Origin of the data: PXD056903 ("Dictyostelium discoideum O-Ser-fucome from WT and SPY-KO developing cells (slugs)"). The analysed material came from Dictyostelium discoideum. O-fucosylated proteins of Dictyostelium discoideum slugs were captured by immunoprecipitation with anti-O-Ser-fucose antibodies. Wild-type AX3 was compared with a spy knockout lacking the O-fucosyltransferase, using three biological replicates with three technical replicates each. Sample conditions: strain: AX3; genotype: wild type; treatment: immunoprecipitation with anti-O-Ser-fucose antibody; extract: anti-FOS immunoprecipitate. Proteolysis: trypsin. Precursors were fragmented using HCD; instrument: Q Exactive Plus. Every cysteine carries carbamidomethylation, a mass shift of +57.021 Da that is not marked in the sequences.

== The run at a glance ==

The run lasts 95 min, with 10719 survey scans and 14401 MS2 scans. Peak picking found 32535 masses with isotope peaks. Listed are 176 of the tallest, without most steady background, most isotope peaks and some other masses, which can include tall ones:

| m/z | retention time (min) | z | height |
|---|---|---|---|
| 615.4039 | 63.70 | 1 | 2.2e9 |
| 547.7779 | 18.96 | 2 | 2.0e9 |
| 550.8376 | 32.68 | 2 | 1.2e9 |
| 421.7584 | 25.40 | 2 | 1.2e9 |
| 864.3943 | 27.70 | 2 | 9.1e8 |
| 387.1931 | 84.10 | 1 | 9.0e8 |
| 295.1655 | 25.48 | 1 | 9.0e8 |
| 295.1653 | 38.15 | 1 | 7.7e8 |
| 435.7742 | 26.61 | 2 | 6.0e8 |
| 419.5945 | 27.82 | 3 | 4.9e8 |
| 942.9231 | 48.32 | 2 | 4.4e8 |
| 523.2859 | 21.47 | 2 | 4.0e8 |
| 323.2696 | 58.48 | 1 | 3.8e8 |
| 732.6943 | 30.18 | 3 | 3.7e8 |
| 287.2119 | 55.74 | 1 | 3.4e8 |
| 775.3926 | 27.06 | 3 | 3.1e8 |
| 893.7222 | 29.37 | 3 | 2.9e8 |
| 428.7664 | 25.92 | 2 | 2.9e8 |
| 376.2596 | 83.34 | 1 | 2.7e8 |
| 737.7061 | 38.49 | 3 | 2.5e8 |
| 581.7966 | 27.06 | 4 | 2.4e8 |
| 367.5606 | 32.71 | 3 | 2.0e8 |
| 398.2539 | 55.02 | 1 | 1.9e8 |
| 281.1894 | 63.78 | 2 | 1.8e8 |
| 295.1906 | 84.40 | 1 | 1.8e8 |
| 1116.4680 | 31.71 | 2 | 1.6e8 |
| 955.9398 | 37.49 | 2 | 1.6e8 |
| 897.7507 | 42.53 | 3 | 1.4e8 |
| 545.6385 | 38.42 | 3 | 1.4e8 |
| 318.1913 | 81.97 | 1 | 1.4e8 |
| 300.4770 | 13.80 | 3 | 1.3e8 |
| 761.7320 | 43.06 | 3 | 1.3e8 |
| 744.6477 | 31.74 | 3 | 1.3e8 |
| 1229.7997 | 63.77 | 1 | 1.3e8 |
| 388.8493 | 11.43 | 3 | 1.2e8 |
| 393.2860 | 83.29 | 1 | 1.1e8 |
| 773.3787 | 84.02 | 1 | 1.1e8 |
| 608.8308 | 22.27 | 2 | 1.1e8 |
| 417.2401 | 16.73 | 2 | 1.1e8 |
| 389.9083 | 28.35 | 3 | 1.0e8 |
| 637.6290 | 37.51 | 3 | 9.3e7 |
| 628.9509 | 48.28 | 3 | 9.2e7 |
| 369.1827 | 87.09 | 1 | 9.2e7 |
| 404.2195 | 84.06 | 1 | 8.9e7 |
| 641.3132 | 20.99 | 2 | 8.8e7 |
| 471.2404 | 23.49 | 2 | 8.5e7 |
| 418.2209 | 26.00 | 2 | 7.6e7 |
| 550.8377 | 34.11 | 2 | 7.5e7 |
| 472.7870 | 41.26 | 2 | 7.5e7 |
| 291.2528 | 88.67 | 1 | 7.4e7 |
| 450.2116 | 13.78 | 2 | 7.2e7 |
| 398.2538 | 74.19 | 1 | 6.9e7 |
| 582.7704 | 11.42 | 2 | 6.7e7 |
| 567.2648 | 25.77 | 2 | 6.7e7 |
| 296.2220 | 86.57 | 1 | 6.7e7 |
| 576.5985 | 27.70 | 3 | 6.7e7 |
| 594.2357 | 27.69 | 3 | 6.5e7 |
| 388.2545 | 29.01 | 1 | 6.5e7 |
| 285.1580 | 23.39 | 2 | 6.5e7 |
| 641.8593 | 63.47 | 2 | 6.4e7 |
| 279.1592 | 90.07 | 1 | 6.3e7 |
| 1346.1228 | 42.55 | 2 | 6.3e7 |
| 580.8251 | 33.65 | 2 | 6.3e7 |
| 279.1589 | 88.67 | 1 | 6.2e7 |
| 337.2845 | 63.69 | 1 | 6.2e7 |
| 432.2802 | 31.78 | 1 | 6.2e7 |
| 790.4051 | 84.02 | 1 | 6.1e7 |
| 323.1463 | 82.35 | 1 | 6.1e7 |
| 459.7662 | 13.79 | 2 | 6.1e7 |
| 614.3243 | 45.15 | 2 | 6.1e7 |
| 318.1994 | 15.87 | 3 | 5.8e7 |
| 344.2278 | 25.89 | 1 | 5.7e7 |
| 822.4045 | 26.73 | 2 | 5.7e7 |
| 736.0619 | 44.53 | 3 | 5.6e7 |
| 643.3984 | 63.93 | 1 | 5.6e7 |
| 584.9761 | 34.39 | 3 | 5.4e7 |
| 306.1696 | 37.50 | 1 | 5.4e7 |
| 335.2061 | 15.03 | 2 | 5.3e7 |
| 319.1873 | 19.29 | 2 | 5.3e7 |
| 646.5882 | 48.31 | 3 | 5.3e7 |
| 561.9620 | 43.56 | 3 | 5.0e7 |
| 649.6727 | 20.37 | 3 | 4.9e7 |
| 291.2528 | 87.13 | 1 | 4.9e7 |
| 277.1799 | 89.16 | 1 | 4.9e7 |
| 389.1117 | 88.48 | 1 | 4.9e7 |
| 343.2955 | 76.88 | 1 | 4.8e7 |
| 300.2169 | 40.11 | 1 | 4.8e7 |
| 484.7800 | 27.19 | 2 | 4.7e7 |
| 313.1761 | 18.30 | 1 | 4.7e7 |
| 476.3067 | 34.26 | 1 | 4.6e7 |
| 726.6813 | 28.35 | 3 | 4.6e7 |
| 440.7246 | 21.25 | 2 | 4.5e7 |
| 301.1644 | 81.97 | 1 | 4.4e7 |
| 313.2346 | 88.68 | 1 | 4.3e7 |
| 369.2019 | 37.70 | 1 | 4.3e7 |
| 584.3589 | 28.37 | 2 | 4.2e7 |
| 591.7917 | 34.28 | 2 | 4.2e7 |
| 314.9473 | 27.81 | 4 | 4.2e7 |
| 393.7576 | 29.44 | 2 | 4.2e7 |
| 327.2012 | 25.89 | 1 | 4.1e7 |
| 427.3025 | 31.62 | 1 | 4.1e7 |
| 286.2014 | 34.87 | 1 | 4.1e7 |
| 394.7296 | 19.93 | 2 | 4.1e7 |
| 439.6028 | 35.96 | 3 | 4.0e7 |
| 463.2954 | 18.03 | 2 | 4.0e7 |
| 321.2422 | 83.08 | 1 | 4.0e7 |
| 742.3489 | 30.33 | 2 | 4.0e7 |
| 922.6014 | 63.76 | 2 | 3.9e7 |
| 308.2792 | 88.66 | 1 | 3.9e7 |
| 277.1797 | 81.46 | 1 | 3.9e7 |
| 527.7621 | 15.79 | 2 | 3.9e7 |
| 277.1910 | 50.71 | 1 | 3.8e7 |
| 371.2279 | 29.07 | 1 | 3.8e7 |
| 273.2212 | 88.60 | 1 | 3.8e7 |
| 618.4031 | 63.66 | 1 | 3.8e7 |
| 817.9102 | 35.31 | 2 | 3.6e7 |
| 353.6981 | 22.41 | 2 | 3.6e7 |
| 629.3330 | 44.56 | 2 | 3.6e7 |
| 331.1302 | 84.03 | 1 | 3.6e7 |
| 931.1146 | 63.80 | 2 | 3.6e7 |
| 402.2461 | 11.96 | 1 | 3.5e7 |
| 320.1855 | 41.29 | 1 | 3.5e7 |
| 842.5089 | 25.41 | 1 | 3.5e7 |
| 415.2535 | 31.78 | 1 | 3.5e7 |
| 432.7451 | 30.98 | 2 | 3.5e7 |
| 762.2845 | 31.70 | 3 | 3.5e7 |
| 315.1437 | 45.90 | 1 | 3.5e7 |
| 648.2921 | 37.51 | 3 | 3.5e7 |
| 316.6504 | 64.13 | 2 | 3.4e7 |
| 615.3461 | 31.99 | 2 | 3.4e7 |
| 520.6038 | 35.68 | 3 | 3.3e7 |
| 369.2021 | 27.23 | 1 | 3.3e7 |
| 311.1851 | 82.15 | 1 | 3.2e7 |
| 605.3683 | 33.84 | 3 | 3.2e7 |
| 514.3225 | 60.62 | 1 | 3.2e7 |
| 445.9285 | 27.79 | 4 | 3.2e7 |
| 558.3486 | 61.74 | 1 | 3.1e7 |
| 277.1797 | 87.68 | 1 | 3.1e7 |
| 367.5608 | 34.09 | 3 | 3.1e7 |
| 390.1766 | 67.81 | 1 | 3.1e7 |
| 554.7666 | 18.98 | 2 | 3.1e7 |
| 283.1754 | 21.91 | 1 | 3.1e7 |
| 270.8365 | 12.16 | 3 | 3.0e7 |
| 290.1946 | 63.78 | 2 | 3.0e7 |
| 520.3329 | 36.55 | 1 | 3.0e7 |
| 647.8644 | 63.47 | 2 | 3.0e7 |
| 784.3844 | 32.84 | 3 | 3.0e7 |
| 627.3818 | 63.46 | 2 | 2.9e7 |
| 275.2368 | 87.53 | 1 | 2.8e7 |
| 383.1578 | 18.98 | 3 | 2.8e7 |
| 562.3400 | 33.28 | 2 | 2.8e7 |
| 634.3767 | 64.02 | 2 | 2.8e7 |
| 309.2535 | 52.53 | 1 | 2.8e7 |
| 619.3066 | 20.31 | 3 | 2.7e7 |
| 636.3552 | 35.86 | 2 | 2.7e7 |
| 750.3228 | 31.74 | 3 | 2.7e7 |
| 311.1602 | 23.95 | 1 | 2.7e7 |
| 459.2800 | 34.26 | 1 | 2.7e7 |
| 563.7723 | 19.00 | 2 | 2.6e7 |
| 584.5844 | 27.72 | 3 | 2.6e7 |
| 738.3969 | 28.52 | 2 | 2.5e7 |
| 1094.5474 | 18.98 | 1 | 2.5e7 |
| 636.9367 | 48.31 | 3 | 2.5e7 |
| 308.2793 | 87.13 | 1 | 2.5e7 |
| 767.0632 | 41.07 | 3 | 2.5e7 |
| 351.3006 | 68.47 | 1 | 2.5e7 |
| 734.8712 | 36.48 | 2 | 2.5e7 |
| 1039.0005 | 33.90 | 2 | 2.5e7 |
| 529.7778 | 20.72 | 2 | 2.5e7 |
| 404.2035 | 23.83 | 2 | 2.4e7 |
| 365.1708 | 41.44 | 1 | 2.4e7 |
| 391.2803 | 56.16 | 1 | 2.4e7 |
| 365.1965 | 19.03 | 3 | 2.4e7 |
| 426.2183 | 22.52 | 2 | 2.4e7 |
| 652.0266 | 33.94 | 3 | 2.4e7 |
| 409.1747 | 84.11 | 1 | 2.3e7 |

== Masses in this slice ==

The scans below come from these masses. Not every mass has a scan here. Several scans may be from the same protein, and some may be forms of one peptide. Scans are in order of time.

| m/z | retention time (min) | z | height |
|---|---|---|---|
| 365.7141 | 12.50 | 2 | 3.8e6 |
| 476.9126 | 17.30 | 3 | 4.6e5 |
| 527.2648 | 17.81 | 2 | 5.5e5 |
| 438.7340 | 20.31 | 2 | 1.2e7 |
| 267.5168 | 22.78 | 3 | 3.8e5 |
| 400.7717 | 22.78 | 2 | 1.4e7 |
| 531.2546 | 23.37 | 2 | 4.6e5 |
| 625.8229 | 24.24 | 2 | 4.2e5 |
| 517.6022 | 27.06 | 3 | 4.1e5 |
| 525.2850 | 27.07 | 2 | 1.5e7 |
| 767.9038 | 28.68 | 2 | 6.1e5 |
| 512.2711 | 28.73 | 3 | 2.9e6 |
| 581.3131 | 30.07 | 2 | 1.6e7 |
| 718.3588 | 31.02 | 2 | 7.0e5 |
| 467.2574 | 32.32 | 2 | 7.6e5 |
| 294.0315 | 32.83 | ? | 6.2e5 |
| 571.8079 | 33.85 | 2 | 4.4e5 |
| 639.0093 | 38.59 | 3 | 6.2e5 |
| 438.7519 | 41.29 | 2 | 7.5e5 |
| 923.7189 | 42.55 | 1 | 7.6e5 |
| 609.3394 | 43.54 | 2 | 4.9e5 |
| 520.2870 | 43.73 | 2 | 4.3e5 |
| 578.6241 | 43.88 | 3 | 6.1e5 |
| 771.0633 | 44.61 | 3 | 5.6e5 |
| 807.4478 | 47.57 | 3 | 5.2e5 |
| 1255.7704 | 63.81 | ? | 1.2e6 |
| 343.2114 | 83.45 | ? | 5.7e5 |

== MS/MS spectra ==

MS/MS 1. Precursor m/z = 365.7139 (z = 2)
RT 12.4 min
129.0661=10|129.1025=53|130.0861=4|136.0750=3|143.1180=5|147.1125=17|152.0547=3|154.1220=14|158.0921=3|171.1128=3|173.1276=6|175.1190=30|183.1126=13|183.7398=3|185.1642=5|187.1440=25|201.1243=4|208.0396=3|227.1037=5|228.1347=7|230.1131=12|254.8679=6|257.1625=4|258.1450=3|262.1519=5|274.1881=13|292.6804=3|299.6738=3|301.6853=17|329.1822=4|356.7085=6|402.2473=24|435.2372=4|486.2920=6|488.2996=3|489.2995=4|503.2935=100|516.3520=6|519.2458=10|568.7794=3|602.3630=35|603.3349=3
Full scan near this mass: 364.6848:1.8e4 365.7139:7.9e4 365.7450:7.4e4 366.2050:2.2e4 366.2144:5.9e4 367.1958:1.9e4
Peptide: GAVTQVR (confidence 99%)
Protein: Small ribosomal subunit protein eS28 (rps28, Q54MZ5)
Assignments: 503.2935 [y4]; 602.3630 [y5]; 175.1190 [y1]; 402.2473 [y3]; 301.6853 [y5(2+)]; 183.1126 [internal VT-H2O]; 274.1881 [y2]; 230.1131 [internal TQ]; 129.0661 [b2]; 228.1347 [b3]; 173.1276 [internal VT-CO]; 356.7085 [precursor-H2O(2+)]; 143.1180 [internal AV-CO]; 329.1822 [b4]; 257.1625 [y2-NH3]; 201.1243 [internal VT]; 158.0921 [y1-NH3]; 171.1128 [internal AV]; 292.6804 [y5-H2O(2+)]

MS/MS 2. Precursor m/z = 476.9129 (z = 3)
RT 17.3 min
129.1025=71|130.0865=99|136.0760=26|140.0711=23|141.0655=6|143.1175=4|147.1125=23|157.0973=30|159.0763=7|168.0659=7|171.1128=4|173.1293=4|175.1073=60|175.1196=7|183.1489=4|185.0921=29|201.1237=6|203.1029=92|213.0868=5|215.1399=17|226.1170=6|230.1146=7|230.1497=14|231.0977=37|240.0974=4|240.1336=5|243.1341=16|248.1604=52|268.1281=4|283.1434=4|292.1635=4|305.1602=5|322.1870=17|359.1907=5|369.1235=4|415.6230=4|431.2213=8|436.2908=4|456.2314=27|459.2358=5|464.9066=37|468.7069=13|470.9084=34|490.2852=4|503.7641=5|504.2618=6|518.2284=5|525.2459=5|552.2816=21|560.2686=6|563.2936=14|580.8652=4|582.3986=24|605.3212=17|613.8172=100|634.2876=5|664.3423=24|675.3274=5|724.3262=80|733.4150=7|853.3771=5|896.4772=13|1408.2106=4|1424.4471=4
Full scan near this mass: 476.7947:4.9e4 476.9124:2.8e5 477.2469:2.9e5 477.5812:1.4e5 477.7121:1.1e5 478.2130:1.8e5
Peptide: TTTTQYKDIETK (confidence 99%)
Protein: Uncharacterized protein DDB_G0286463 (DDB_G0286463, Q54LW6)
Assignments: 613.8172 [y10(2+)]; 130.0865 [y1-NH3]; 203.1029 [b2]; 129.1025 [y1-H2O]; 175.1073 [a2]; 248.1604 [y2]; 231.0977 [internal ET]; 470.9084 [precursor-H2O(3+)]; 185.0921 [b2-H2O]; 136.0760 [immonium Y]; 664.3423 [y11(2+)]; 147.1125 [y1]; 215.1399 [internal IE-CO]; 605.3212 [y5]; 243.1341 [internal IE]; 230.1497 [y2-H2O]; 563.2936 [y9(2+)]; 896.4772 [y7]; 733.4150 [y6]; 230.1146 [internal TQ]; 504.2618 [y8-NH3(2+)]; 359.1907 [y3-H2O]; 503.7641 [y8-H2O(2+)]; 213.0868 [internal ET-H2O]; 292.1635 [internal YK]; 490.2852 [y4]

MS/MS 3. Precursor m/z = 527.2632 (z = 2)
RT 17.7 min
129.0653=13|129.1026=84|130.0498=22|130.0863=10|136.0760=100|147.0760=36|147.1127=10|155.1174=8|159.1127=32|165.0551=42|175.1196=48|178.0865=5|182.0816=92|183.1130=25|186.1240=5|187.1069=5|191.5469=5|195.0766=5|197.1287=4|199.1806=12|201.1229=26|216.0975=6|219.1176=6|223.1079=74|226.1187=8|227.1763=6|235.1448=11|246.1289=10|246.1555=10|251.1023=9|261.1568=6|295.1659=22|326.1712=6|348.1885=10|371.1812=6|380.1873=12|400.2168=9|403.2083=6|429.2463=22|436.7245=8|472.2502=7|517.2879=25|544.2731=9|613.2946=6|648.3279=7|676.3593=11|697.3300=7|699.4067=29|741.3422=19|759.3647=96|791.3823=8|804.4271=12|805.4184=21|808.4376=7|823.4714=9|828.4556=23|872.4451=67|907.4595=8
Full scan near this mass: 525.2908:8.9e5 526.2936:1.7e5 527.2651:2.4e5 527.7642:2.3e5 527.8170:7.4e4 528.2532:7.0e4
Peptide: KAAEGSSQIY (confidence 60%); or anything else (confidence 40%)
Protein: Histone H2AX (H2AX, Q54WG6), if the peptide is right
Assignments: 136.0760 [immonium Y]; 759.3647 [b8]; 182.0816 [y1]; 872.4451 [b9]; 183.1130 [b2-NH3]; 295.1659 [y2]; 741.3422 [b8-H2O]; 380.1873 [b8(2+)]; 544.2731 [b6]; 400.2168 [b4]; 436.7245 [b9(2+)]; 371.1812 [b8-H2O(2+)]; 613.2946 [b7-H2O]

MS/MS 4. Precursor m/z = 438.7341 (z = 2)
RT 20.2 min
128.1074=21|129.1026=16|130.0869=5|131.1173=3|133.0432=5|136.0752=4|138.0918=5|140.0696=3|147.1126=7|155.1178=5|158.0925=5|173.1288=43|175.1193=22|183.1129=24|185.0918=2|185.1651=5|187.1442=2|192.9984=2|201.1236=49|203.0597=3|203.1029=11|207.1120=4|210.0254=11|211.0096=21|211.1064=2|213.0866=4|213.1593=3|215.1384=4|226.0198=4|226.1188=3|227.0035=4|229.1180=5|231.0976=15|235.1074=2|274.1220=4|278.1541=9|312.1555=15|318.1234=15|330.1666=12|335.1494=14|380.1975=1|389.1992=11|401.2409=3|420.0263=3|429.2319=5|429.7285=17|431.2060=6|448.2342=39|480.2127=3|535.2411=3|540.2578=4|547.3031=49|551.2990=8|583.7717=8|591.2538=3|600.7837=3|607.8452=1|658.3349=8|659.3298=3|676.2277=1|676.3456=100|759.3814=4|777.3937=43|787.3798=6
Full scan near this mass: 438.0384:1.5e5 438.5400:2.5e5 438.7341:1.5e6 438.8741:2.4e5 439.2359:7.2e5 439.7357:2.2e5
Peptide: VTEVLCR (confidence 99%)
Protein: Small ribosomal subunit protein eS28 (rps28, Q54MZ5)
Assignments: 676.3456 [y5]; 547.3031 [y4]; 201.1236 [b2]; 777.3937 [y6]; 173.1288 [a2]; 448.2342 [y3]; 183.1129 [b2-H2O]; 175.1193 [y1]; 429.7285 [precursor-H2O(2+)]; 231.0976 [internal TE]; 312.1555 [b3-H2O]; 318.1234 [y2-NH3]; 335.1494 [y2]; 330.1666 [b3]; 389.1992 [y6(2+)]; 203.1029 [internal TE-CO]; 658.3349 [y5-H2O]; 431.2060 [y3-NH3]; 229.1180 [internal EV]; 429.2319 [b4]; 158.0925 [y1-NH3]; 185.1651 [internal VL-CO]; 133.0432 [immonium C(cam)]; 759.3814 [y6-H2O]; 213.0866 [internal TE-H2O]; 274.1220 [internal LC]; 213.1593 [internal VL]; 401.2409 [a4]; 211.1064 [internal EV-H2O]; 380.1975 [y6-H2O(2+)]

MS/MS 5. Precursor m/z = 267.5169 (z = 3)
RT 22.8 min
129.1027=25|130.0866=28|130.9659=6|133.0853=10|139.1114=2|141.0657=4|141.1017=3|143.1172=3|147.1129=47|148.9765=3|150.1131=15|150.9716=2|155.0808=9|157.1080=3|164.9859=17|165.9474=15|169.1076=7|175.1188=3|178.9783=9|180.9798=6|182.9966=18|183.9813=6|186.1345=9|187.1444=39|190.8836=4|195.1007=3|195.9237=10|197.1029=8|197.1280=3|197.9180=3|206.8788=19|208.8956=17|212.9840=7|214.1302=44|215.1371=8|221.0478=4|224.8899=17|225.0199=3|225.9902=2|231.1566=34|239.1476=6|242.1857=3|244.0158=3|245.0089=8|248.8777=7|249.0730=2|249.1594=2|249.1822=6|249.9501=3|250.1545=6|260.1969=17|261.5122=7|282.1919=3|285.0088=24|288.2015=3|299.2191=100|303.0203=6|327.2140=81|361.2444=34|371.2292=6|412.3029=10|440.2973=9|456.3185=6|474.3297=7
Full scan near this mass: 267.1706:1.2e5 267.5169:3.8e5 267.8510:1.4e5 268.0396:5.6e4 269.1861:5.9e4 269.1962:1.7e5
Peptide: RGILTLK (confidence 98%)
Protein: Major actin (act1, P07830) (or a close relative)
Assignments: 299.2191 [a3]; 327.2140 [b3]; 147.1129 [y1]; 214.1302 [b2]; 187.1444 [internal LT-CO]; 361.2444 [y3]; 130.0866 [y1-NH3]; 129.1027 [y1-H2O]; 260.1969 [y2]; 412.3029 [a4]; 440.2973 [b4]; 186.1345 [a2]; 197.1029 [b2-NH3]; 215.1371 [internal LT]; 474.3297 [y4]; 261.5122 [precursor-H2O(3+)]; 456.3185 [y4-H2O]; 242.1857 [y2-H2O]; 197.1280 [internal LT-H2O]

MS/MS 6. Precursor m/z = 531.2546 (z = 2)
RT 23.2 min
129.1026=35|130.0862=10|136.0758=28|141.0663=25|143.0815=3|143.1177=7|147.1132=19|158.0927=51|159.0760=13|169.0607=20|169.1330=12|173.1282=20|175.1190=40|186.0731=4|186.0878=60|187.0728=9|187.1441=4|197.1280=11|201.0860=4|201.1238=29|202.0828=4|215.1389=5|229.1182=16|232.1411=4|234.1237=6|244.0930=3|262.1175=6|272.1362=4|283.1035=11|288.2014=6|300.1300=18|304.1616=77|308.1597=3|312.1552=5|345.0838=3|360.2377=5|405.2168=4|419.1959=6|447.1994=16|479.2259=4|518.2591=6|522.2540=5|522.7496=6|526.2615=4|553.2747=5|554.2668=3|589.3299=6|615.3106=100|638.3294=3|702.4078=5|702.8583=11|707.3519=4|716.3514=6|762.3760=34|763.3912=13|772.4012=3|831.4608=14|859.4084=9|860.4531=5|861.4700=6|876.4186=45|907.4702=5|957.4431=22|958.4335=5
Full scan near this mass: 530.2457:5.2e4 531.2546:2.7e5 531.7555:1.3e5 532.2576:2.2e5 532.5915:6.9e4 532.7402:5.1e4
Peptide: NANFPVDER (confidence 99%)
Protein: Uridine phosphorylase (udpB, Q54UM3)
Assignments: 615.3106 [y5]; 304.1616 [y2]; 186.0878 [b2]; 158.0927 [a2]; 876.4186 [y7]; 175.1190 [y1]; 762.3760 [y6]; 169.0607 [b2-NH3]; 300.1300 [b3]; 447.1994 [b4]; 169.1330 [internal PV-CO]; 283.1035 [b3-NH3]; 197.1280 [internal PV]; 859.4084 [y7-NH3]; 262.1175 [internal NF]; 518.2591 [y4]; 234.1237 [internal NF-CO]; 419.1959 [y3]; 522.7496 [precursor-NH3(2+)]; 522.2540 [precursor-H2O(2+)]; 312.1552 [internal PVD]; 272.1362 [a3]; 308.1597 [y5(2+)]

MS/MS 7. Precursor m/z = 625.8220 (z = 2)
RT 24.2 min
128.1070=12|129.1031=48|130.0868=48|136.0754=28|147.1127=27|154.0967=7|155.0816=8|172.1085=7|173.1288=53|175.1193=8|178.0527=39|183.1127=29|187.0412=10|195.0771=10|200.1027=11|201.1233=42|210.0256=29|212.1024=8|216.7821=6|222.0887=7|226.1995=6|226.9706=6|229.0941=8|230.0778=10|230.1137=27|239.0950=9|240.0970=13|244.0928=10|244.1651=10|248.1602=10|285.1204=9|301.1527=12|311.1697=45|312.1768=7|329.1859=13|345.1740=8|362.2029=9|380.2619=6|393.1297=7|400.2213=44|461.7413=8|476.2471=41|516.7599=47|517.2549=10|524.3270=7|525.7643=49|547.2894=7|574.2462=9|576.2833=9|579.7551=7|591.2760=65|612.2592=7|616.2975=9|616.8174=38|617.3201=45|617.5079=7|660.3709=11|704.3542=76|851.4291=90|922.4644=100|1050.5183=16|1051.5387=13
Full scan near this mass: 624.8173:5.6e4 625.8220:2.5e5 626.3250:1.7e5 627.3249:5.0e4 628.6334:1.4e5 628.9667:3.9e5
Peptide: VTQAFLDNNTK (confidence 99%)
Protein: Uridine phosphorylase (udpB, Q54UM3)
Assignments: 922.4644 [y8]; 851.4291 [y7]; 704.3542 [y6]; 591.2760 [y5]; 173.1288 [a2]; 525.7643 [y9(2+)]; 130.0868 [y1-NH3]; 129.1031 [y1-H2O]; 516.7599 [y9-H2O(2+)]; 311.1697 [b3-H2O]; 617.3201 [precursor-NH3(2+)]; 400.2213 [b4]; 201.1233 [b2]; 476.2471 [y4]; 616.8174 [precursor-H2O(2+)]; 183.1127 [b2-H2O]; 230.1137 [internal TQ]; 147.1127 [y1]; 1050.5183 [y9]; 329.1859 [b3]; 301.1527 [internal TQA]; 660.3709 [b6]; 200.1027 [internal QA]; 248.1602 [y2]; 230.0778 [internal DN]; 517.2549 [y9-NH3(2+)]; 362.2029 [y3]; 574.2462 [y5-NH3]; 576.2833 [y10(2+)]; 212.1024 [internal TQ-H2O]; 345.1740 [y3-NH3]; 461.7413 [y8(2+)]; 229.0941 [internal NN]; 547.2894 [b5]; 172.1085 [internal QA-CO]

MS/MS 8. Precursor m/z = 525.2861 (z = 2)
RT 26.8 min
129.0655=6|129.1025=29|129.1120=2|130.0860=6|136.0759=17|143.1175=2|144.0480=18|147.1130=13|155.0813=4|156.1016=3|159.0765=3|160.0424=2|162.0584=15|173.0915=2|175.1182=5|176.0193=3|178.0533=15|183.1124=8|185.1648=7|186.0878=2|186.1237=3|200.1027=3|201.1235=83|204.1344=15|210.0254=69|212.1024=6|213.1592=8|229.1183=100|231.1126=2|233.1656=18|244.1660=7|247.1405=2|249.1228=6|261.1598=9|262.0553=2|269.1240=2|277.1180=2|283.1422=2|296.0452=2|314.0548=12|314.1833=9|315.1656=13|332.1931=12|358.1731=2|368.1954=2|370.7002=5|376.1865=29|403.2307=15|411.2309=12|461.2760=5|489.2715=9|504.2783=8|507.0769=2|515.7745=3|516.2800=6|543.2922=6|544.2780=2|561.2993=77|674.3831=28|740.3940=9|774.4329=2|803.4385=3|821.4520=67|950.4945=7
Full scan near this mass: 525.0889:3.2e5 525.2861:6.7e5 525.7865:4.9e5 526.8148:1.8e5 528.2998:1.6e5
Peptide: VEFLGTAQGK (confidence 99%)
Protein: Small ribosomal subunit protein eS28 (rps28, Q54MZ5)
Assignments: 229.1183 [b2]; 201.1235 [a2]; 561.2993 [y6]; 821.4520 [y8]; 376.1865 [b3]; 129.1025 [y1-H2O]; 674.3831 [y7]; 233.1656 [internal FL-CO]; 403.2307 [y4]; 204.1344 [y2]; 147.1130 [y1]; 315.1656 [y3-NH3]; 411.2309 [y8(2+)]; 332.1931 [y3]; 261.1598 [internal FL]; 489.2715 [b4]; 314.1833 [y3-H2O]; 504.2783 [y5]; 950.4945 [y9]; 516.2800 [precursor-H2O(2+)]; 130.0860 [y1-NH3]; 543.2922 [y6-H2O]; 249.1228 [internal EF-CO]; 461.2760 [a4]; 155.0813 [internal TA-H2O]; 803.4385 [y8-H2O]; 159.0765 [internal GT]; 186.1237 [y2-H2O]; 200.1027 [internal AQ]; 173.0915 [internal TA]; 277.1180 [internal EF]; 544.2780 [y6-NH3]; 186.0878 [internal QG]; 358.1731 [b3-H2O]

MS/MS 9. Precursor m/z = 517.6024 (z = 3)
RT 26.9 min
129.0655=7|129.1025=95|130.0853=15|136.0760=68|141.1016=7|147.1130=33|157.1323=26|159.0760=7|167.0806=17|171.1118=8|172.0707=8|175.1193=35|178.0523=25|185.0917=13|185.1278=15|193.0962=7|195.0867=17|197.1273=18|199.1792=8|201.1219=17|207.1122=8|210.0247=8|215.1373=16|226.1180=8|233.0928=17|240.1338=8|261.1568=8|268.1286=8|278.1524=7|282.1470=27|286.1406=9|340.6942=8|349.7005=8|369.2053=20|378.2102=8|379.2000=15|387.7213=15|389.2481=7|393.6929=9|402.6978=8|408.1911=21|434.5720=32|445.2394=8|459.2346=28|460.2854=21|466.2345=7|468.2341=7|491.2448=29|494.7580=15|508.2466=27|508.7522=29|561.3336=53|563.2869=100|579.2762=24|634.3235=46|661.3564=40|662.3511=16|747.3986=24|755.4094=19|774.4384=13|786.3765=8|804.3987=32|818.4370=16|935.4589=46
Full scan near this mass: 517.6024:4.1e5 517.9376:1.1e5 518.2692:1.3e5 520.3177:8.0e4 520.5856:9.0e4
Peptide: M(ox)NKELTALAPSTMK (confidence 60%); or MNKELTSLAPSTMK (confidence 35%)
Protein: Major actin (act1, P07830) (or a close relative), if the peptide is right
Assignments, taking the likeliest candidate: 563.2869 [y5]; 129.1025 [y1-H2O]; 634.3235 [y6]; 147.1130 [y1]; 804.3987 [b7]; 459.2346 [b8(2+)]; 282.1470 [y5(2+)]; 747.3986 [y7]; 818.4370 [y8]; 494.7580 [b9(2+)]; 379.2000 [y3]; 130.0853 [y1-NH3]; 393.6929 [b7-H2O(2+)]; 286.1406 [internal PST]; 268.1286 [internal PST-H2O]; 786.3765 [b7-H2O]; 402.6978 [b7(2+)]; 278.1524 [y2]; 466.2345 [y4]

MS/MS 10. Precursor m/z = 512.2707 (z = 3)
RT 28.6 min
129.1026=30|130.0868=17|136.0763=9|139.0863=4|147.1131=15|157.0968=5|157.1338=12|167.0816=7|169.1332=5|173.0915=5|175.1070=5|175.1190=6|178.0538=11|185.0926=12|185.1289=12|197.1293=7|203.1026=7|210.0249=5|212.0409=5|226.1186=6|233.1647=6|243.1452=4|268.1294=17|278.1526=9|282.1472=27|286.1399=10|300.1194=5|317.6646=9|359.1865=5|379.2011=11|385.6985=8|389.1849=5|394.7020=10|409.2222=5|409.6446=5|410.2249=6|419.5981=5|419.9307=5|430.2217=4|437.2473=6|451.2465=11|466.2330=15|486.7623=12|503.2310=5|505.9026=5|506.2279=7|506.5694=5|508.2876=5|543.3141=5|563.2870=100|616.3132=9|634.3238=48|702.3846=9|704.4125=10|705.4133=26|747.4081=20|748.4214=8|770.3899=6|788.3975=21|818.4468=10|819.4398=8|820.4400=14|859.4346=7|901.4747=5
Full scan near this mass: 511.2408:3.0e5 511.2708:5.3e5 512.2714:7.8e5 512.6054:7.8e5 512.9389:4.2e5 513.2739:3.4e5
Peptide: MNKELTALAPSTMK (confidence 99%)
Protein: Major actin (act1, P07830) (or a close relative)
Assignments: 563.2870 [y5]; 634.3238 [y6]; 129.1026 [y1-H2O]; 282.1472 [y5(2+)]; 788.3975 [b7]; 747.4081 [y7]; 130.0868 [y1-NH3]; 268.1294 [internal PST-H2O]; 147.1131 [y1]; 466.2330 [y4]; 486.7623 [b9(2+)]; 185.0926 [internal PS]; 185.1289 [internal AL]; 157.1338 [internal AL-CO]; 451.2465 [b8(2+)]; 379.2011 [y3]; 286.1399 [internal PST]; 394.7020 [b7(2+)]; 818.4468 [y8]; 317.6646 [y6(2+)]; 278.1526 [y2]; 702.3846 [y13(2+)]; 616.3132 [b5]; 385.6985 [b7-H2O(2+)]; 167.0816 [internal PS-H2O]; 770.3899 [b7-H2O]; 157.0968 [internal PS-CO]; 503.2310 [b4]; 901.4747 [b8]; 173.0915 [internal TA]; 359.1865 [b6(2+)]; 243.1452 [internal NK]

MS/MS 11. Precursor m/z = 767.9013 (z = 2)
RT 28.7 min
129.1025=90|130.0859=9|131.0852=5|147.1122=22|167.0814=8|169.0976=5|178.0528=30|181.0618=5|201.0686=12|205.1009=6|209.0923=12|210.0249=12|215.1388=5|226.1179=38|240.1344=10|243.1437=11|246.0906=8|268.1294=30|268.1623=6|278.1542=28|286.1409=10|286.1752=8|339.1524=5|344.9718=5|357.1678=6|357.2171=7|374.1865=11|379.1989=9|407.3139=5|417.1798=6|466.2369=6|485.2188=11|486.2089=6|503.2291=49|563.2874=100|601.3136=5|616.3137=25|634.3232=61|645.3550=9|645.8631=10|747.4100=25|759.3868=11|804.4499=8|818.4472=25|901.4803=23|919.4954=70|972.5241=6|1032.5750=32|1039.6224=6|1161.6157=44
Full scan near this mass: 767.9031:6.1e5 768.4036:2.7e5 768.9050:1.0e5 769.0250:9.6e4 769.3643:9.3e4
Same neutral mass as scan 10, at another charge and at about the same time. Shared peaks include scan 10's y1, y2, y3, y4, y5, y6, y7 and y8.
Peptide: MNKELTALAPSTMK (confidence 99%)
Protein: Major actin (act1, P07830) (or a close relative)
Assignments: 563.2874 [y5]; 129.1025 [y1-H2O]; 919.4954 [y9]; 634.3232 [y6]; 503.2291 [b4]; 1161.6157 [y11]; 1032.5750 [y10]; 268.1294 [internal PST-H2O]; 278.1542 [y2]; 747.4100 [y7]; 616.3137 [b5]; 818.4472 [y8]; 901.4803 [b8]; 147.1122 [y1]; 759.3868 [precursor-NH3(2+)]; 374.1865 [b3]; 485.2188 [b4-H2O]; 243.1437 [internal NK]; 286.1409 [internal PST]; 645.3550 [y12(2+)]; 130.0859 [y1-NH3]; 379.1989 [y3]; 246.0906 [b2]; 286.1752 [internal LTA]; 486.2089 [b4-NH3]; 417.1798 [internal PSTM]; 972.5241 [b9]; 466.2369 [y4]; 169.0976 [internal AP]; 215.1388 [internal LT]

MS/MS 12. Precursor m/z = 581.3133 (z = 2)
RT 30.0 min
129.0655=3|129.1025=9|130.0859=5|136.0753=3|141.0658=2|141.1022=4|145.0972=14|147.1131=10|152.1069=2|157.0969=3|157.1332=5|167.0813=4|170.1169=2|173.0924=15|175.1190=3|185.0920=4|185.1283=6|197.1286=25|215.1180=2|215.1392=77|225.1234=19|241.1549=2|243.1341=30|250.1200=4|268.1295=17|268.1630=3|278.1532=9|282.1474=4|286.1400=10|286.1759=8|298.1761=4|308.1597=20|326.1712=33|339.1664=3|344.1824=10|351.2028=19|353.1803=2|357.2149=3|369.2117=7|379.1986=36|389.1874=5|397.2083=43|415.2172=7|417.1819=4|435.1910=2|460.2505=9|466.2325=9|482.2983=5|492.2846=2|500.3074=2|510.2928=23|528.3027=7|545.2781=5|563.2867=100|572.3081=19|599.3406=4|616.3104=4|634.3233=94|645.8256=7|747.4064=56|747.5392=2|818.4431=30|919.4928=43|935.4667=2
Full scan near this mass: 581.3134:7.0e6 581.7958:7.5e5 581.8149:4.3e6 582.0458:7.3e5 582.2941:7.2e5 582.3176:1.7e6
Relative to scan 11, the neutral mass is about 373.18 Da lighter. Recurring here: scan 11's y2, y3, y4, y5, y6, y7, y8 and y9. Moved by the same mass: scan 11's b5 to 243.1341 (b2 here), b8 to 528.3027 (b5 here), b9 to 599.3406 (b6 here).
Peptide: ELTALAPSTMK (confidence 99%)
Protein: Major actin (act1, P07830) (or a close relative)
Assignments: 563.2867 [y5]; 634.3233 [y6]; 215.1392 [a2]; 747.4064 [y7]; 919.4928 [y9]; 397.2083 [b4-H2O]; 379.1986 [y3]; 326.1712 [b3-H2O]; 243.1341 [b2]; 818.4431 [y8]; 510.2928 [b5-H2O]; 225.1234 [b2-H2O]; 572.3081 [precursor-H2O(2+)]; 268.1295 [internal PST-H2O]; 173.0924 [internal TA]; 145.0972 [internal TA-CO]; 147.1131 [y1]; 344.1824 [b3]; 286.1400 [internal PST]; 466.2325 [y4]; 278.1532 [y2]; 129.1025 [y1-H2O]; 460.2505 [y9(2+)]; 286.1759 [internal LTA]; 415.2172 [b4]; 369.2117 [internal LAPS]; 528.3027 [b5]; 185.1283 [internal AL]; 545.2781 [y5-H2O]; 157.1332 [internal AL-CO]; 130.0859 [y1-NH3]; 599.3406 [b6]; 417.1819 [internal PSTM]; 616.3104 [y6-H2O]; 167.0813 [internal PS-H2O]; 185.0920 [internal PS]; 282.1474 [y5(2+)]; 157.0969 [internal PS-CO]; 357.2149 [internal TALA]; 500.3074 [a5]

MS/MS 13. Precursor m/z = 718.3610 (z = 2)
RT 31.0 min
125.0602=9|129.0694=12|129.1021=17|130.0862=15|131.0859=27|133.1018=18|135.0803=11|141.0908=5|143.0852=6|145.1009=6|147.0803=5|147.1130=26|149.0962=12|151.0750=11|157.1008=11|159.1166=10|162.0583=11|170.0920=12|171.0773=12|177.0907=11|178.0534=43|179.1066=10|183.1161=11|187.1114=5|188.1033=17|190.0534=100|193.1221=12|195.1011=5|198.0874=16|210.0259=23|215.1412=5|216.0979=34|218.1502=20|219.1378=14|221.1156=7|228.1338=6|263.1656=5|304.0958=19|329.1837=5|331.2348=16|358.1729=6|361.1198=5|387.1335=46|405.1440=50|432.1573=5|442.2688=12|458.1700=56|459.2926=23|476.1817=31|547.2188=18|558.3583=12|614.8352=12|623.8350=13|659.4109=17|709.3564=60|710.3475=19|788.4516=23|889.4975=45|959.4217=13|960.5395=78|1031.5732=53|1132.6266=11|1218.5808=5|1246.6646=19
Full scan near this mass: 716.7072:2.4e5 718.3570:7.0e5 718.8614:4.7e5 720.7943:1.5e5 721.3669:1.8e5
Peptide: (ac)-M(ox)NTAATETVQLAK (confidence 99%)
Protein: Small ribosomal subunit protein eS28 (rps28, Q54MZ5)
Assignments: 190.0534 [b1]; 960.5395 [y9]; 709.3564 [precursor-H2O(2+)]; 458.1700 [b4-H2O]; 1031.5732 [y10]; 405.1440 [b3]; 387.1335 [b3-H2O]; 889.4975 [y8]; 216.0979 [internal NT]; 476.1817 [b4]; 147.1130 [y1]; 788.4516 [y7]; 459.2926 [y4]; 218.1502 [y2]; 304.0958 [b2]; 1246.6646 [y12]; 547.2188 [b5]; 129.1021 [y1-H2O]; 188.1033 [internal NT-CO]; 659.4109 [y6]; 331.2348 [y3]; 198.0874 [internal NT-H2O]; 130.0862 [y1-NH3]; 623.8350 [y12(2+)]; 959.4217 [b9-H2O]; 442.2688 [y4-NH3]; 558.3583 [y5]; 614.8352 [y12-H2O(2+)]; 1132.6266 [y11]; 162.0583 [a1]; 228.1338 [internal VQ]; 358.1729 [internal NTAA]; 329.1837 [internal TVQ]

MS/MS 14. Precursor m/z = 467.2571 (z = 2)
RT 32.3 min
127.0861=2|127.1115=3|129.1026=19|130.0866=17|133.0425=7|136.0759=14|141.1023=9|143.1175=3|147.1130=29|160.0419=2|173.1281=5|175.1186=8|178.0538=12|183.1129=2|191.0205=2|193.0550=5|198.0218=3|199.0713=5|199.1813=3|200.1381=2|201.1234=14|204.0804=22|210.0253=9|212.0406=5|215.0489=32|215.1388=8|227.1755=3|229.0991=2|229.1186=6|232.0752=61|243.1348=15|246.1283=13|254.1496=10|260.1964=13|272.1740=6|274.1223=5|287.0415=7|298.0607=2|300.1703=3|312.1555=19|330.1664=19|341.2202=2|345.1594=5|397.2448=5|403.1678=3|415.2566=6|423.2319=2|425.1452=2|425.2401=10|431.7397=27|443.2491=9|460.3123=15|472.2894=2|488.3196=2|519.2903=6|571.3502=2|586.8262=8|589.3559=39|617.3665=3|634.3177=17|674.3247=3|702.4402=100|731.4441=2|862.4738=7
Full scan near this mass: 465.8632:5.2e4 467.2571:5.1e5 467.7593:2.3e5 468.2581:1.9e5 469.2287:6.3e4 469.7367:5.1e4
Peptide: ACLESLIK (confidence 99%)
Protein: Uridine phosphorylase (udpB, Q54UM3)
Assignments: 702.4402 [y6]; 232.0752 [b2]; 589.3559 [y5]; 147.1130 [y1]; 431.7397 [y7(2+)]; 204.0804 [a2]; 312.1555 [internal LES-H2O]; 330.1664 [internal LES]; 129.1026 [y1-H2O]; 130.0866 [y1-NH3]; 460.3123 [y4]; 243.1348 [internal LE]; 201.1234 [internal SL]; 260.1964 [y2]; 246.1283 [internal CL-CO]; 443.2491 [internal LESL]; 215.1388 [internal LE-CO]; 862.4738 [y7]; 133.0425 [immonium C(cam)]; 173.1281 [internal SL-CO]; 345.1594 [b3]; 274.1223 [internal CL]; 199.1813 [internal LI-CO]; 227.1755 [internal LI]; 403.1678 [internal CLE]; 674.3247 [b6]; 571.3502 [y5-H2O]; 183.1129 [internal SL-H2O]

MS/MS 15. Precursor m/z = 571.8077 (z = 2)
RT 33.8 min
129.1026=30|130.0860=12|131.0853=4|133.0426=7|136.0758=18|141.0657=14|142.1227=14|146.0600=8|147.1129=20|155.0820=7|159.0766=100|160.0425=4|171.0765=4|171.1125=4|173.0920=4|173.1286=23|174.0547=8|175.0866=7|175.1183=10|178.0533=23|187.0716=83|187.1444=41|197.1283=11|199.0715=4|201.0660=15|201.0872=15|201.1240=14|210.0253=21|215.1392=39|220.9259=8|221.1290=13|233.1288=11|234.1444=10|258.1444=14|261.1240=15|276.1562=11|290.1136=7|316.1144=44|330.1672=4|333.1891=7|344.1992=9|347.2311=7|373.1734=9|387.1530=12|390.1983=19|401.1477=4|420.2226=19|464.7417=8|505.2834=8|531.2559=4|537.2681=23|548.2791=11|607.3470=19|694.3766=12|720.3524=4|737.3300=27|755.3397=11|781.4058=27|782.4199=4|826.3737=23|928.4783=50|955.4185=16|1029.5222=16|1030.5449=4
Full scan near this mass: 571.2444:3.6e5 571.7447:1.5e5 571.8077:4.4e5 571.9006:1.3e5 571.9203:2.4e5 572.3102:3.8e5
Peptide: ITFSSPYISK (confidence 99%)
Protein: Uncharacterized protein (DDB_G0291181, Q54F06)
Assignments: 928.4783 [y8]; 187.1444 [a2]; 215.1392 [b2]; 129.1026 [y1-H2O]; 781.4058 [y7]; 147.1129 [y1]; 607.3470 [y5]; 136.0758 [immonium Y]; 1029.5222 [y9]; 694.3766 [y6]; 130.0860 [y1-NH3]; 197.1283 [b2-H2O]; 234.1444 [y2]; 344.1992 [b3-H2O]; 464.7417 [y8(2+)]; 347.2311 [y3]

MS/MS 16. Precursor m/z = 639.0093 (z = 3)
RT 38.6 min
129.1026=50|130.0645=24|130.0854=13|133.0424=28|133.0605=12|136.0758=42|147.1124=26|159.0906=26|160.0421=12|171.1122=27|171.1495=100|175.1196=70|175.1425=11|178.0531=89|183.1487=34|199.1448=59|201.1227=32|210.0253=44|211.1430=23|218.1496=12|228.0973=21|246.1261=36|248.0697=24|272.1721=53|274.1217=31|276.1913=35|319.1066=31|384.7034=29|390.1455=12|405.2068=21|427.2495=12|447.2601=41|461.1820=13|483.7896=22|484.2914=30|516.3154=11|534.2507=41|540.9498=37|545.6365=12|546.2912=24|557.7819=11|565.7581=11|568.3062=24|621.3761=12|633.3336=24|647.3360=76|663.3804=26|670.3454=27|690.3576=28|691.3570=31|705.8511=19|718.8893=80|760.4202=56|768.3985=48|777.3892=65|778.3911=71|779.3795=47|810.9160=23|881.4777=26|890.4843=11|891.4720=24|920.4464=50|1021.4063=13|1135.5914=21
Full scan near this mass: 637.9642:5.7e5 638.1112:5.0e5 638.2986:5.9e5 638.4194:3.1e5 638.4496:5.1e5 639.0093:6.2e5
Peptide: GPVRKDDILCLLETER selected as M+1 (confidence 99%)
Protein: Small ribosomal subunit protein eS28 (rps28, Q54MZ5)
Assignments: 647.3360 [y5]; 175.1196 [y1]; 760.4202 [y6]; 920.4464 [y7]; 768.3985 [b7]; 534.2507 [y4]; 384.7034 [b7(2+)]; 133.0424 [immonium C(cam)]; 881.4777 [b8]; 405.2068 [y3]

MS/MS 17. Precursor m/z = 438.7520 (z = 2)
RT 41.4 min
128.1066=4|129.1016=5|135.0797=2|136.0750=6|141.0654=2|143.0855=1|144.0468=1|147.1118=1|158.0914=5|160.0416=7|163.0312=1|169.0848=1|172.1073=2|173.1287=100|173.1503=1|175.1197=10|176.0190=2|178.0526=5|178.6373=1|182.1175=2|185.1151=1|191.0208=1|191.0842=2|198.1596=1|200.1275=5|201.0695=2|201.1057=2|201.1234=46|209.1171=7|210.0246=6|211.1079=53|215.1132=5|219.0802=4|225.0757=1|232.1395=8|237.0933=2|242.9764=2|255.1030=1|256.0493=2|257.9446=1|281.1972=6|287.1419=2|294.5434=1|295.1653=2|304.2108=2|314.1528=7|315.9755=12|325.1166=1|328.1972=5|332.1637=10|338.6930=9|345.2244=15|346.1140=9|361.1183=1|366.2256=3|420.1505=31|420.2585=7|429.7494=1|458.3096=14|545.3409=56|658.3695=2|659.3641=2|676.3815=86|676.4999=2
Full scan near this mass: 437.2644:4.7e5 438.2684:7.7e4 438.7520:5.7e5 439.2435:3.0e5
Peptide: SLMSLLGR (confidence 99%)
Protein: 26S proteasome non-ATPase regulatory subunit 14 (psmD14, Q86IJ1)
Assignments: 173.1287 [a2]; 676.3815 [y6]; 545.3409 [y5]; 201.1234 [b2]; 345.2244 [y3]; 458.3096 [y4]; 175.1197 [y1]; 332.1637 [b3]; 338.6930 [y6(2+)]; 232.1395 [y2]; 314.1528 [b3-H2O]; 158.0914 [y1-NH3]; 215.1132 [y2-NH3]; 328.1972 [y3-NH3]; 219.0802 [internal MS]; 658.3695 [y6-H2O]; 191.0842 [internal MS-CO]; 201.0695 [internal MS-H2O]; 429.7494 [precursor-H2O(2+)]

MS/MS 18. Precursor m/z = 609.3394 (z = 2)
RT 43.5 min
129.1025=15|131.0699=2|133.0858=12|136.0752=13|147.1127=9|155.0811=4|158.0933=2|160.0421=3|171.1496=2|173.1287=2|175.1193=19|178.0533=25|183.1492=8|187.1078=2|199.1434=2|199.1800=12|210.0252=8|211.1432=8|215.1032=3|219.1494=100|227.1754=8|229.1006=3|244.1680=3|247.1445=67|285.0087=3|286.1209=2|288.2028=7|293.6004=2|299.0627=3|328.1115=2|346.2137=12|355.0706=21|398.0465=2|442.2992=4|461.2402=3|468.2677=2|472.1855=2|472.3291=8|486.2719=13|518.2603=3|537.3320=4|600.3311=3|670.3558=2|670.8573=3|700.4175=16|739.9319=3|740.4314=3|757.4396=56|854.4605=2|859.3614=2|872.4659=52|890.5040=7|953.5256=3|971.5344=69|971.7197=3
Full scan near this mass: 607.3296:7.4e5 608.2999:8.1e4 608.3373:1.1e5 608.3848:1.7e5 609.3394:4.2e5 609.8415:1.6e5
Peptide: FVVDGPMAIIR (confidence 99%)
Protein: Uridine phosphorylase (udpB, Q54UM3)
Assignments: 219.1494 [a2]; 971.5344 [y9]; 247.1445 [b2]; 757.4396 [y7]; 872.4659 [y8]; 175.1193 [y1]; 700.4175 [y6]; 486.2719 [y9(2+)]; 346.2137 [b3]; 199.1800 [internal II-CO]; 472.3291 [y4]; 227.1754 [internal II]; 288.2028 [y2]; 155.0811 [internal GP]; 600.3311 [precursor-H2O(2+)]; 461.2402 [b4]; 518.2603 [b5]; 953.5256 [y9-H2O]; 215.1032 [internal VD]; 229.1006 [internal PM]; 171.1496 [internal VV-CO]; 854.4605 [y8-H2O]; 158.0933 [y1-NH3]; 286.1209 [internal GPM]; 199.1434 [internal VV]; 187.1078 [internal VD-CO]

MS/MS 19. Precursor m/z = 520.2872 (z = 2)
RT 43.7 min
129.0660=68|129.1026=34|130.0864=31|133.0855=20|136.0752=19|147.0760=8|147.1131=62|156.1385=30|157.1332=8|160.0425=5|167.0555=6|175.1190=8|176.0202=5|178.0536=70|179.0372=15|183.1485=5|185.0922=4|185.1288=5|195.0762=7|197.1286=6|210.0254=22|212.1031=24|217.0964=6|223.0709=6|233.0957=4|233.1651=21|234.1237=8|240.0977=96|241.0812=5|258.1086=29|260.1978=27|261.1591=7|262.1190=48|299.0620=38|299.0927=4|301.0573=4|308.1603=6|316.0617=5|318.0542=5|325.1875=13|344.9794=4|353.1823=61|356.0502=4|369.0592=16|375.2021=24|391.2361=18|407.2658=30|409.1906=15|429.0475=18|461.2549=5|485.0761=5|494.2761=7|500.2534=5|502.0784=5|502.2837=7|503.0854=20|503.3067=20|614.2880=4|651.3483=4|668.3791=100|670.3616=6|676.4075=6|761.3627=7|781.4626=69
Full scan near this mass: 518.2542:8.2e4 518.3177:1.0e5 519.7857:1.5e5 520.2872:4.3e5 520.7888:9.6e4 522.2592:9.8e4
Peptide: EQLFNFLK selected as M+1 (confidence 99%)
Protein: Probable coatomer subunit zeta-A (copZa, Q54HD4)
Assignments: 668.3791 [y5]; 240.0977 [b2-H2O]; 781.4626 [y6]; 147.1131 [y1]; 353.1823 [b3-H2O]; 262.1190 [internal FN]; 129.1026 [y1-H2O]; 130.0864 [y1-NH3]; 407.2658 [y3]; 258.1086 [b2]; 260.1978 [y2]; 375.2021 [internal LFN]; 391.2361 [y6(2+)]; 409.1906 [internal FNF]; 234.1237 [internal FN-CO]; 261.1591 [y4(2+)]; 761.3627 [b6-H2O]; 241.0812 [b2-NH3]; 500.2534 [b4-H2O]; 651.3483 [y5-NH3]

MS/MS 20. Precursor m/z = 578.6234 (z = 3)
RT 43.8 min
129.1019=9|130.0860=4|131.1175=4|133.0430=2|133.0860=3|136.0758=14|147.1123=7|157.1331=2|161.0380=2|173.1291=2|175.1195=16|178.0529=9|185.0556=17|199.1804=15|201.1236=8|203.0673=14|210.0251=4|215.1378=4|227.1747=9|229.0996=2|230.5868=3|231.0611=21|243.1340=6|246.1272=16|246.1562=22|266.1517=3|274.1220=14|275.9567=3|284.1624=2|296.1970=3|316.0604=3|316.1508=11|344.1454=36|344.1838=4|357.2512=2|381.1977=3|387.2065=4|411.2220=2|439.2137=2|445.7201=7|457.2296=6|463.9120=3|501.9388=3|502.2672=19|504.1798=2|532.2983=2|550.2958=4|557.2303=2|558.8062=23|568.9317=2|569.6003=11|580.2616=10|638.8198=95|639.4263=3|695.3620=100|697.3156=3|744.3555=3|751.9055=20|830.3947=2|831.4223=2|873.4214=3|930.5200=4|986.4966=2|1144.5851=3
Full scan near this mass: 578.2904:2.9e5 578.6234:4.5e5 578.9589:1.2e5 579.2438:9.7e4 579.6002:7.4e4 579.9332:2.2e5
Peptide: DDILCLLETEREAR selected as M+1 (confidence 99%)
Protein: Small ribosomal subunit protein eS28 (rps28, Q54MZ5)
Assignments: 695.3620 [y11(2+)]; 638.8198 [y10(2+)]; 344.1454 [b3]; 558.8062 [y9(2+)]; 246.1562 [y2]; 231.0611 [b2]; 751.9055 [y12(2+)]; 502.2672 [y8(2+)]; 246.1272 [internal LC-CO]; 175.1195 [y1]; 199.1804 [internal IL-CO]; 203.0673 [a2]; 274.1220 [internal LC]; 316.1508 [a3]; 227.1747 [internal IL]; 445.7201 [y7(2+)]; 457.2296 [b4]; 243.1340 [internal LE]; 344.1838 [internal LET]; 550.2958 [y9-NH3(2+)]; 215.1378 [internal LE-CO]; 387.2065 [internal ILC]; 463.9120 [y11(3+)]; 381.1977 [y6(2+)]; 744.3555 [b12(2+)]; 266.1517 [y4(2+)]; 986.4966 [y8-NH3]; 133.0430 [immonium C(cam)]

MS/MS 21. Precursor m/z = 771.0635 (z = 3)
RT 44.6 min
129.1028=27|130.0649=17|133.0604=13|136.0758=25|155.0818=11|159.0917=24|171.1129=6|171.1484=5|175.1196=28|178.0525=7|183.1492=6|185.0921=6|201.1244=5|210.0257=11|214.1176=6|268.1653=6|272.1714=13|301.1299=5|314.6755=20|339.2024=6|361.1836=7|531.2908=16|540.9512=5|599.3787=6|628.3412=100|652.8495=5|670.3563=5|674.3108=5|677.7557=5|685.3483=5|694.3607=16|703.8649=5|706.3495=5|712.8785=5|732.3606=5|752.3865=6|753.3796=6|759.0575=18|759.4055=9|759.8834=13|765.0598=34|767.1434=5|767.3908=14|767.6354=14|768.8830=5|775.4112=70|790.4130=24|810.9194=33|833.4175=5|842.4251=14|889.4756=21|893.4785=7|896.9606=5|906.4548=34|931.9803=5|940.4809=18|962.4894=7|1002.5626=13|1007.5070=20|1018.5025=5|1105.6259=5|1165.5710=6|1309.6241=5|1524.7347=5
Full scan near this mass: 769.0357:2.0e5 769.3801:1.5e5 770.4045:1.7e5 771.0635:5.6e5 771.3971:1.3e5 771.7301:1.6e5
Peptide: KDLYGNVVLSGGTTMFPGIADR (confidence 99%)
Protein: Major actin (act1, P07830) (or a close relative)
Assignments: 628.3412 [y6]; 775.4112 [y7]; 906.4548 [y8]; 765.0598 [precursor-H2O(3+)]; 810.9194 [y16(2+)]; 175.1196 [y1]; 136.0758 [immonium Y]; 790.4130 [b7]; 889.4756 [b8]; 1007.5070 [y9]; 314.6755 [y6(2+)]; 694.3607 [b14-H2O(2+)]; 531.2908 [y5]; 842.4251 [b16(2+)]; 759.8834 [b15-H2O(2+)]; 1002.5626 [b9]; 155.0818 [internal PG]; 361.1836 [y3]; 752.3865 [y15-H2O(2+)]; 1165.5710 [y11]; 339.2024 [b3-H2O]; 214.1176 [internal NV]; 268.1653 [internal PGI]; 171.1129 [internal GI]; 833.4175 [b16-H2O(2+)]; 768.8830 [b15(2+)]; 674.3108 [b6-NH3]; 1309.6241 [y13]; 201.1244 [internal LS]; 652.8495 [b13(2+)]

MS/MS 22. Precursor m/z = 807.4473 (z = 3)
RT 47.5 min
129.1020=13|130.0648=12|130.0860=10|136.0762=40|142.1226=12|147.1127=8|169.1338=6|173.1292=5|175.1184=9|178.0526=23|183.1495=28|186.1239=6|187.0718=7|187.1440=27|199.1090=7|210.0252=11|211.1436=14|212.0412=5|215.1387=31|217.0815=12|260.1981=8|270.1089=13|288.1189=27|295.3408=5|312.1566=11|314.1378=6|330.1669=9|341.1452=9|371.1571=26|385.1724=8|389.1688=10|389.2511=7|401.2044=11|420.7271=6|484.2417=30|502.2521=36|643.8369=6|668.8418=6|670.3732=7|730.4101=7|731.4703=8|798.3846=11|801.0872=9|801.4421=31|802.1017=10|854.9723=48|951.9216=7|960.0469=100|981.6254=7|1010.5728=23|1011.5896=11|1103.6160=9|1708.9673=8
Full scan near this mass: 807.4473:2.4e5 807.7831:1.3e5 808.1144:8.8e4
Peptide: ITDATPLPDTAETIHISSLALLK (confidence 90%)
Protein: 26S proteasome non-ATPase regulatory subunit 14 (psmD14, Q86IJ1)
Assignments: 960.0469 [y18(2+)]; 854.9723 [y16(2+)]; 502.2521 [b5]; 801.4421 [precursor-H2O(3+)]; 215.1387 [b2]; 484.2417 [b5-H2O]; 183.1495 [internal PL-CO]; 288.1189 [internal TDA]; 187.1440 [y3(2+)]; 1010.5728 [y19(2+)]; 211.1436 [internal PL]; 129.1020 [y1-H2O]; 270.1089 [internal TDA-H2O]; 217.0815 [internal TD]; 312.1566 [b3-H2O]; 401.2044 [b4]; 389.1688 [internal TDAT]; 130.0860 [y1-NH3]; 330.1669 [b3]; 1103.6160 [y21(2+)]; 731.4703 [y7]; 147.1127 [y1]; 1708.9673 [y16]; 385.1724 [internal DATP]; 260.1981 [y2]; 981.6254 [y9]; 199.1090 [internal TP]; 187.0718 [internal DA]; 314.1378 [internal PDT]

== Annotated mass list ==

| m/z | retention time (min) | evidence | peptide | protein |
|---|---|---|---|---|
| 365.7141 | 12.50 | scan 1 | GAVTQVR | rps28 |
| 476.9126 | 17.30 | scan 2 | TTTTQYKDIETK | DDB_G0286463 |
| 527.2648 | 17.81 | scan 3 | KAAEGSSQIY (uncertain) | H2AX, if the peptide is right |
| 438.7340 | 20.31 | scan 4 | VTEVLCR | rps28 |
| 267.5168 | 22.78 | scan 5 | RGILTLK | act1 (or a close relative) |
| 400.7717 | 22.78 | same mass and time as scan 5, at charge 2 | RGILTLK | act1 (or a close relative) |
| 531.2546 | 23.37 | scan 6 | NANFPVDER | udpB |
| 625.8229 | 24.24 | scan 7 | VTQAFLDNNTK | udpB |
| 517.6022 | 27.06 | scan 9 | M(ox)NKELTALAPSTMK (uncertain) | act1 (or a close relative), if the peptide is right |
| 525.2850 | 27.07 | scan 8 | VEFLGTAQGK | rps28 |
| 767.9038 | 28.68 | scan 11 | MNKELTALAPSTMK | act1 (or a close relative) |
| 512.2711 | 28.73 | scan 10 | MNKELTALAPSTMK | act1 (or a close relative) |
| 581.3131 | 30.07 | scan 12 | ELTALAPSTMK | act1 (or a close relative) |
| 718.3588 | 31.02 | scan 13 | (ac)-M(ox)NTAATETVQLAK | rps28 |
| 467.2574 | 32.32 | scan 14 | ACLESLIK | udpB |
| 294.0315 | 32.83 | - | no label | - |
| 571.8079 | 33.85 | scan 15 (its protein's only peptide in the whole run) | ITFSSPYISK | Uncharacterized protein (Q54F06) (rests on one peptide) |
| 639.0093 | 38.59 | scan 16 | GPVRKDDILCLLETER selected as M+1 | rps28 |
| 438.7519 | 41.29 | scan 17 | SLMSLLGR | psmD14 |
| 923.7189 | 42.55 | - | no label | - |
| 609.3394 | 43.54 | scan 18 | FVVDGPMAIIR | udpB |
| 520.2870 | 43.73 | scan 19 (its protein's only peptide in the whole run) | EQLFNFLK selected as M+1 | copZa (rests on one peptide) |
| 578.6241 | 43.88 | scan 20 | DDILCLLETEREAR selected as M+1 | rps28 |
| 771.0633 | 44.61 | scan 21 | KDLYGNVVLSGGTTMFPGIADR | act1 (or a close relative) |
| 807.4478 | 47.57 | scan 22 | ITDATPLPDTAETIHISSLALLK | psmD14 |
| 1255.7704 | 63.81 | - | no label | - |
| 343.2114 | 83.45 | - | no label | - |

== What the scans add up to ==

- Scans 1, 4, 8, 13, 16 and 20: 6 peptides of Small ribosomal subunit protein eS28 (rps28, Q54MZ5). These scans cover residues 1-20, 25-41 and 51-69 of its 72 residues.
- Scans 5, 10, 11, 12 and 21: 4 peptides of Major actin (act1, P07830). These scans cover residues 63-69 and 292-327 of its 376 residues. Each could also come from a close relative. Scan 9 may belong here too.
- Scans 6, 7, 14 and 18: 4 peptides of Uridine phosphorylase (udpB, Q54UM3). These scans cover residues 12-20, 99-109, 258-268 and 278-285 of its 289 residues.
- Scans 17 and 22: 2 peptides of 26S proteasome non-ATPase regulatory subunit 14 (psmD14, Q86IJ1). These scans cover residues 4-11 and 18-40 of its 306 residues.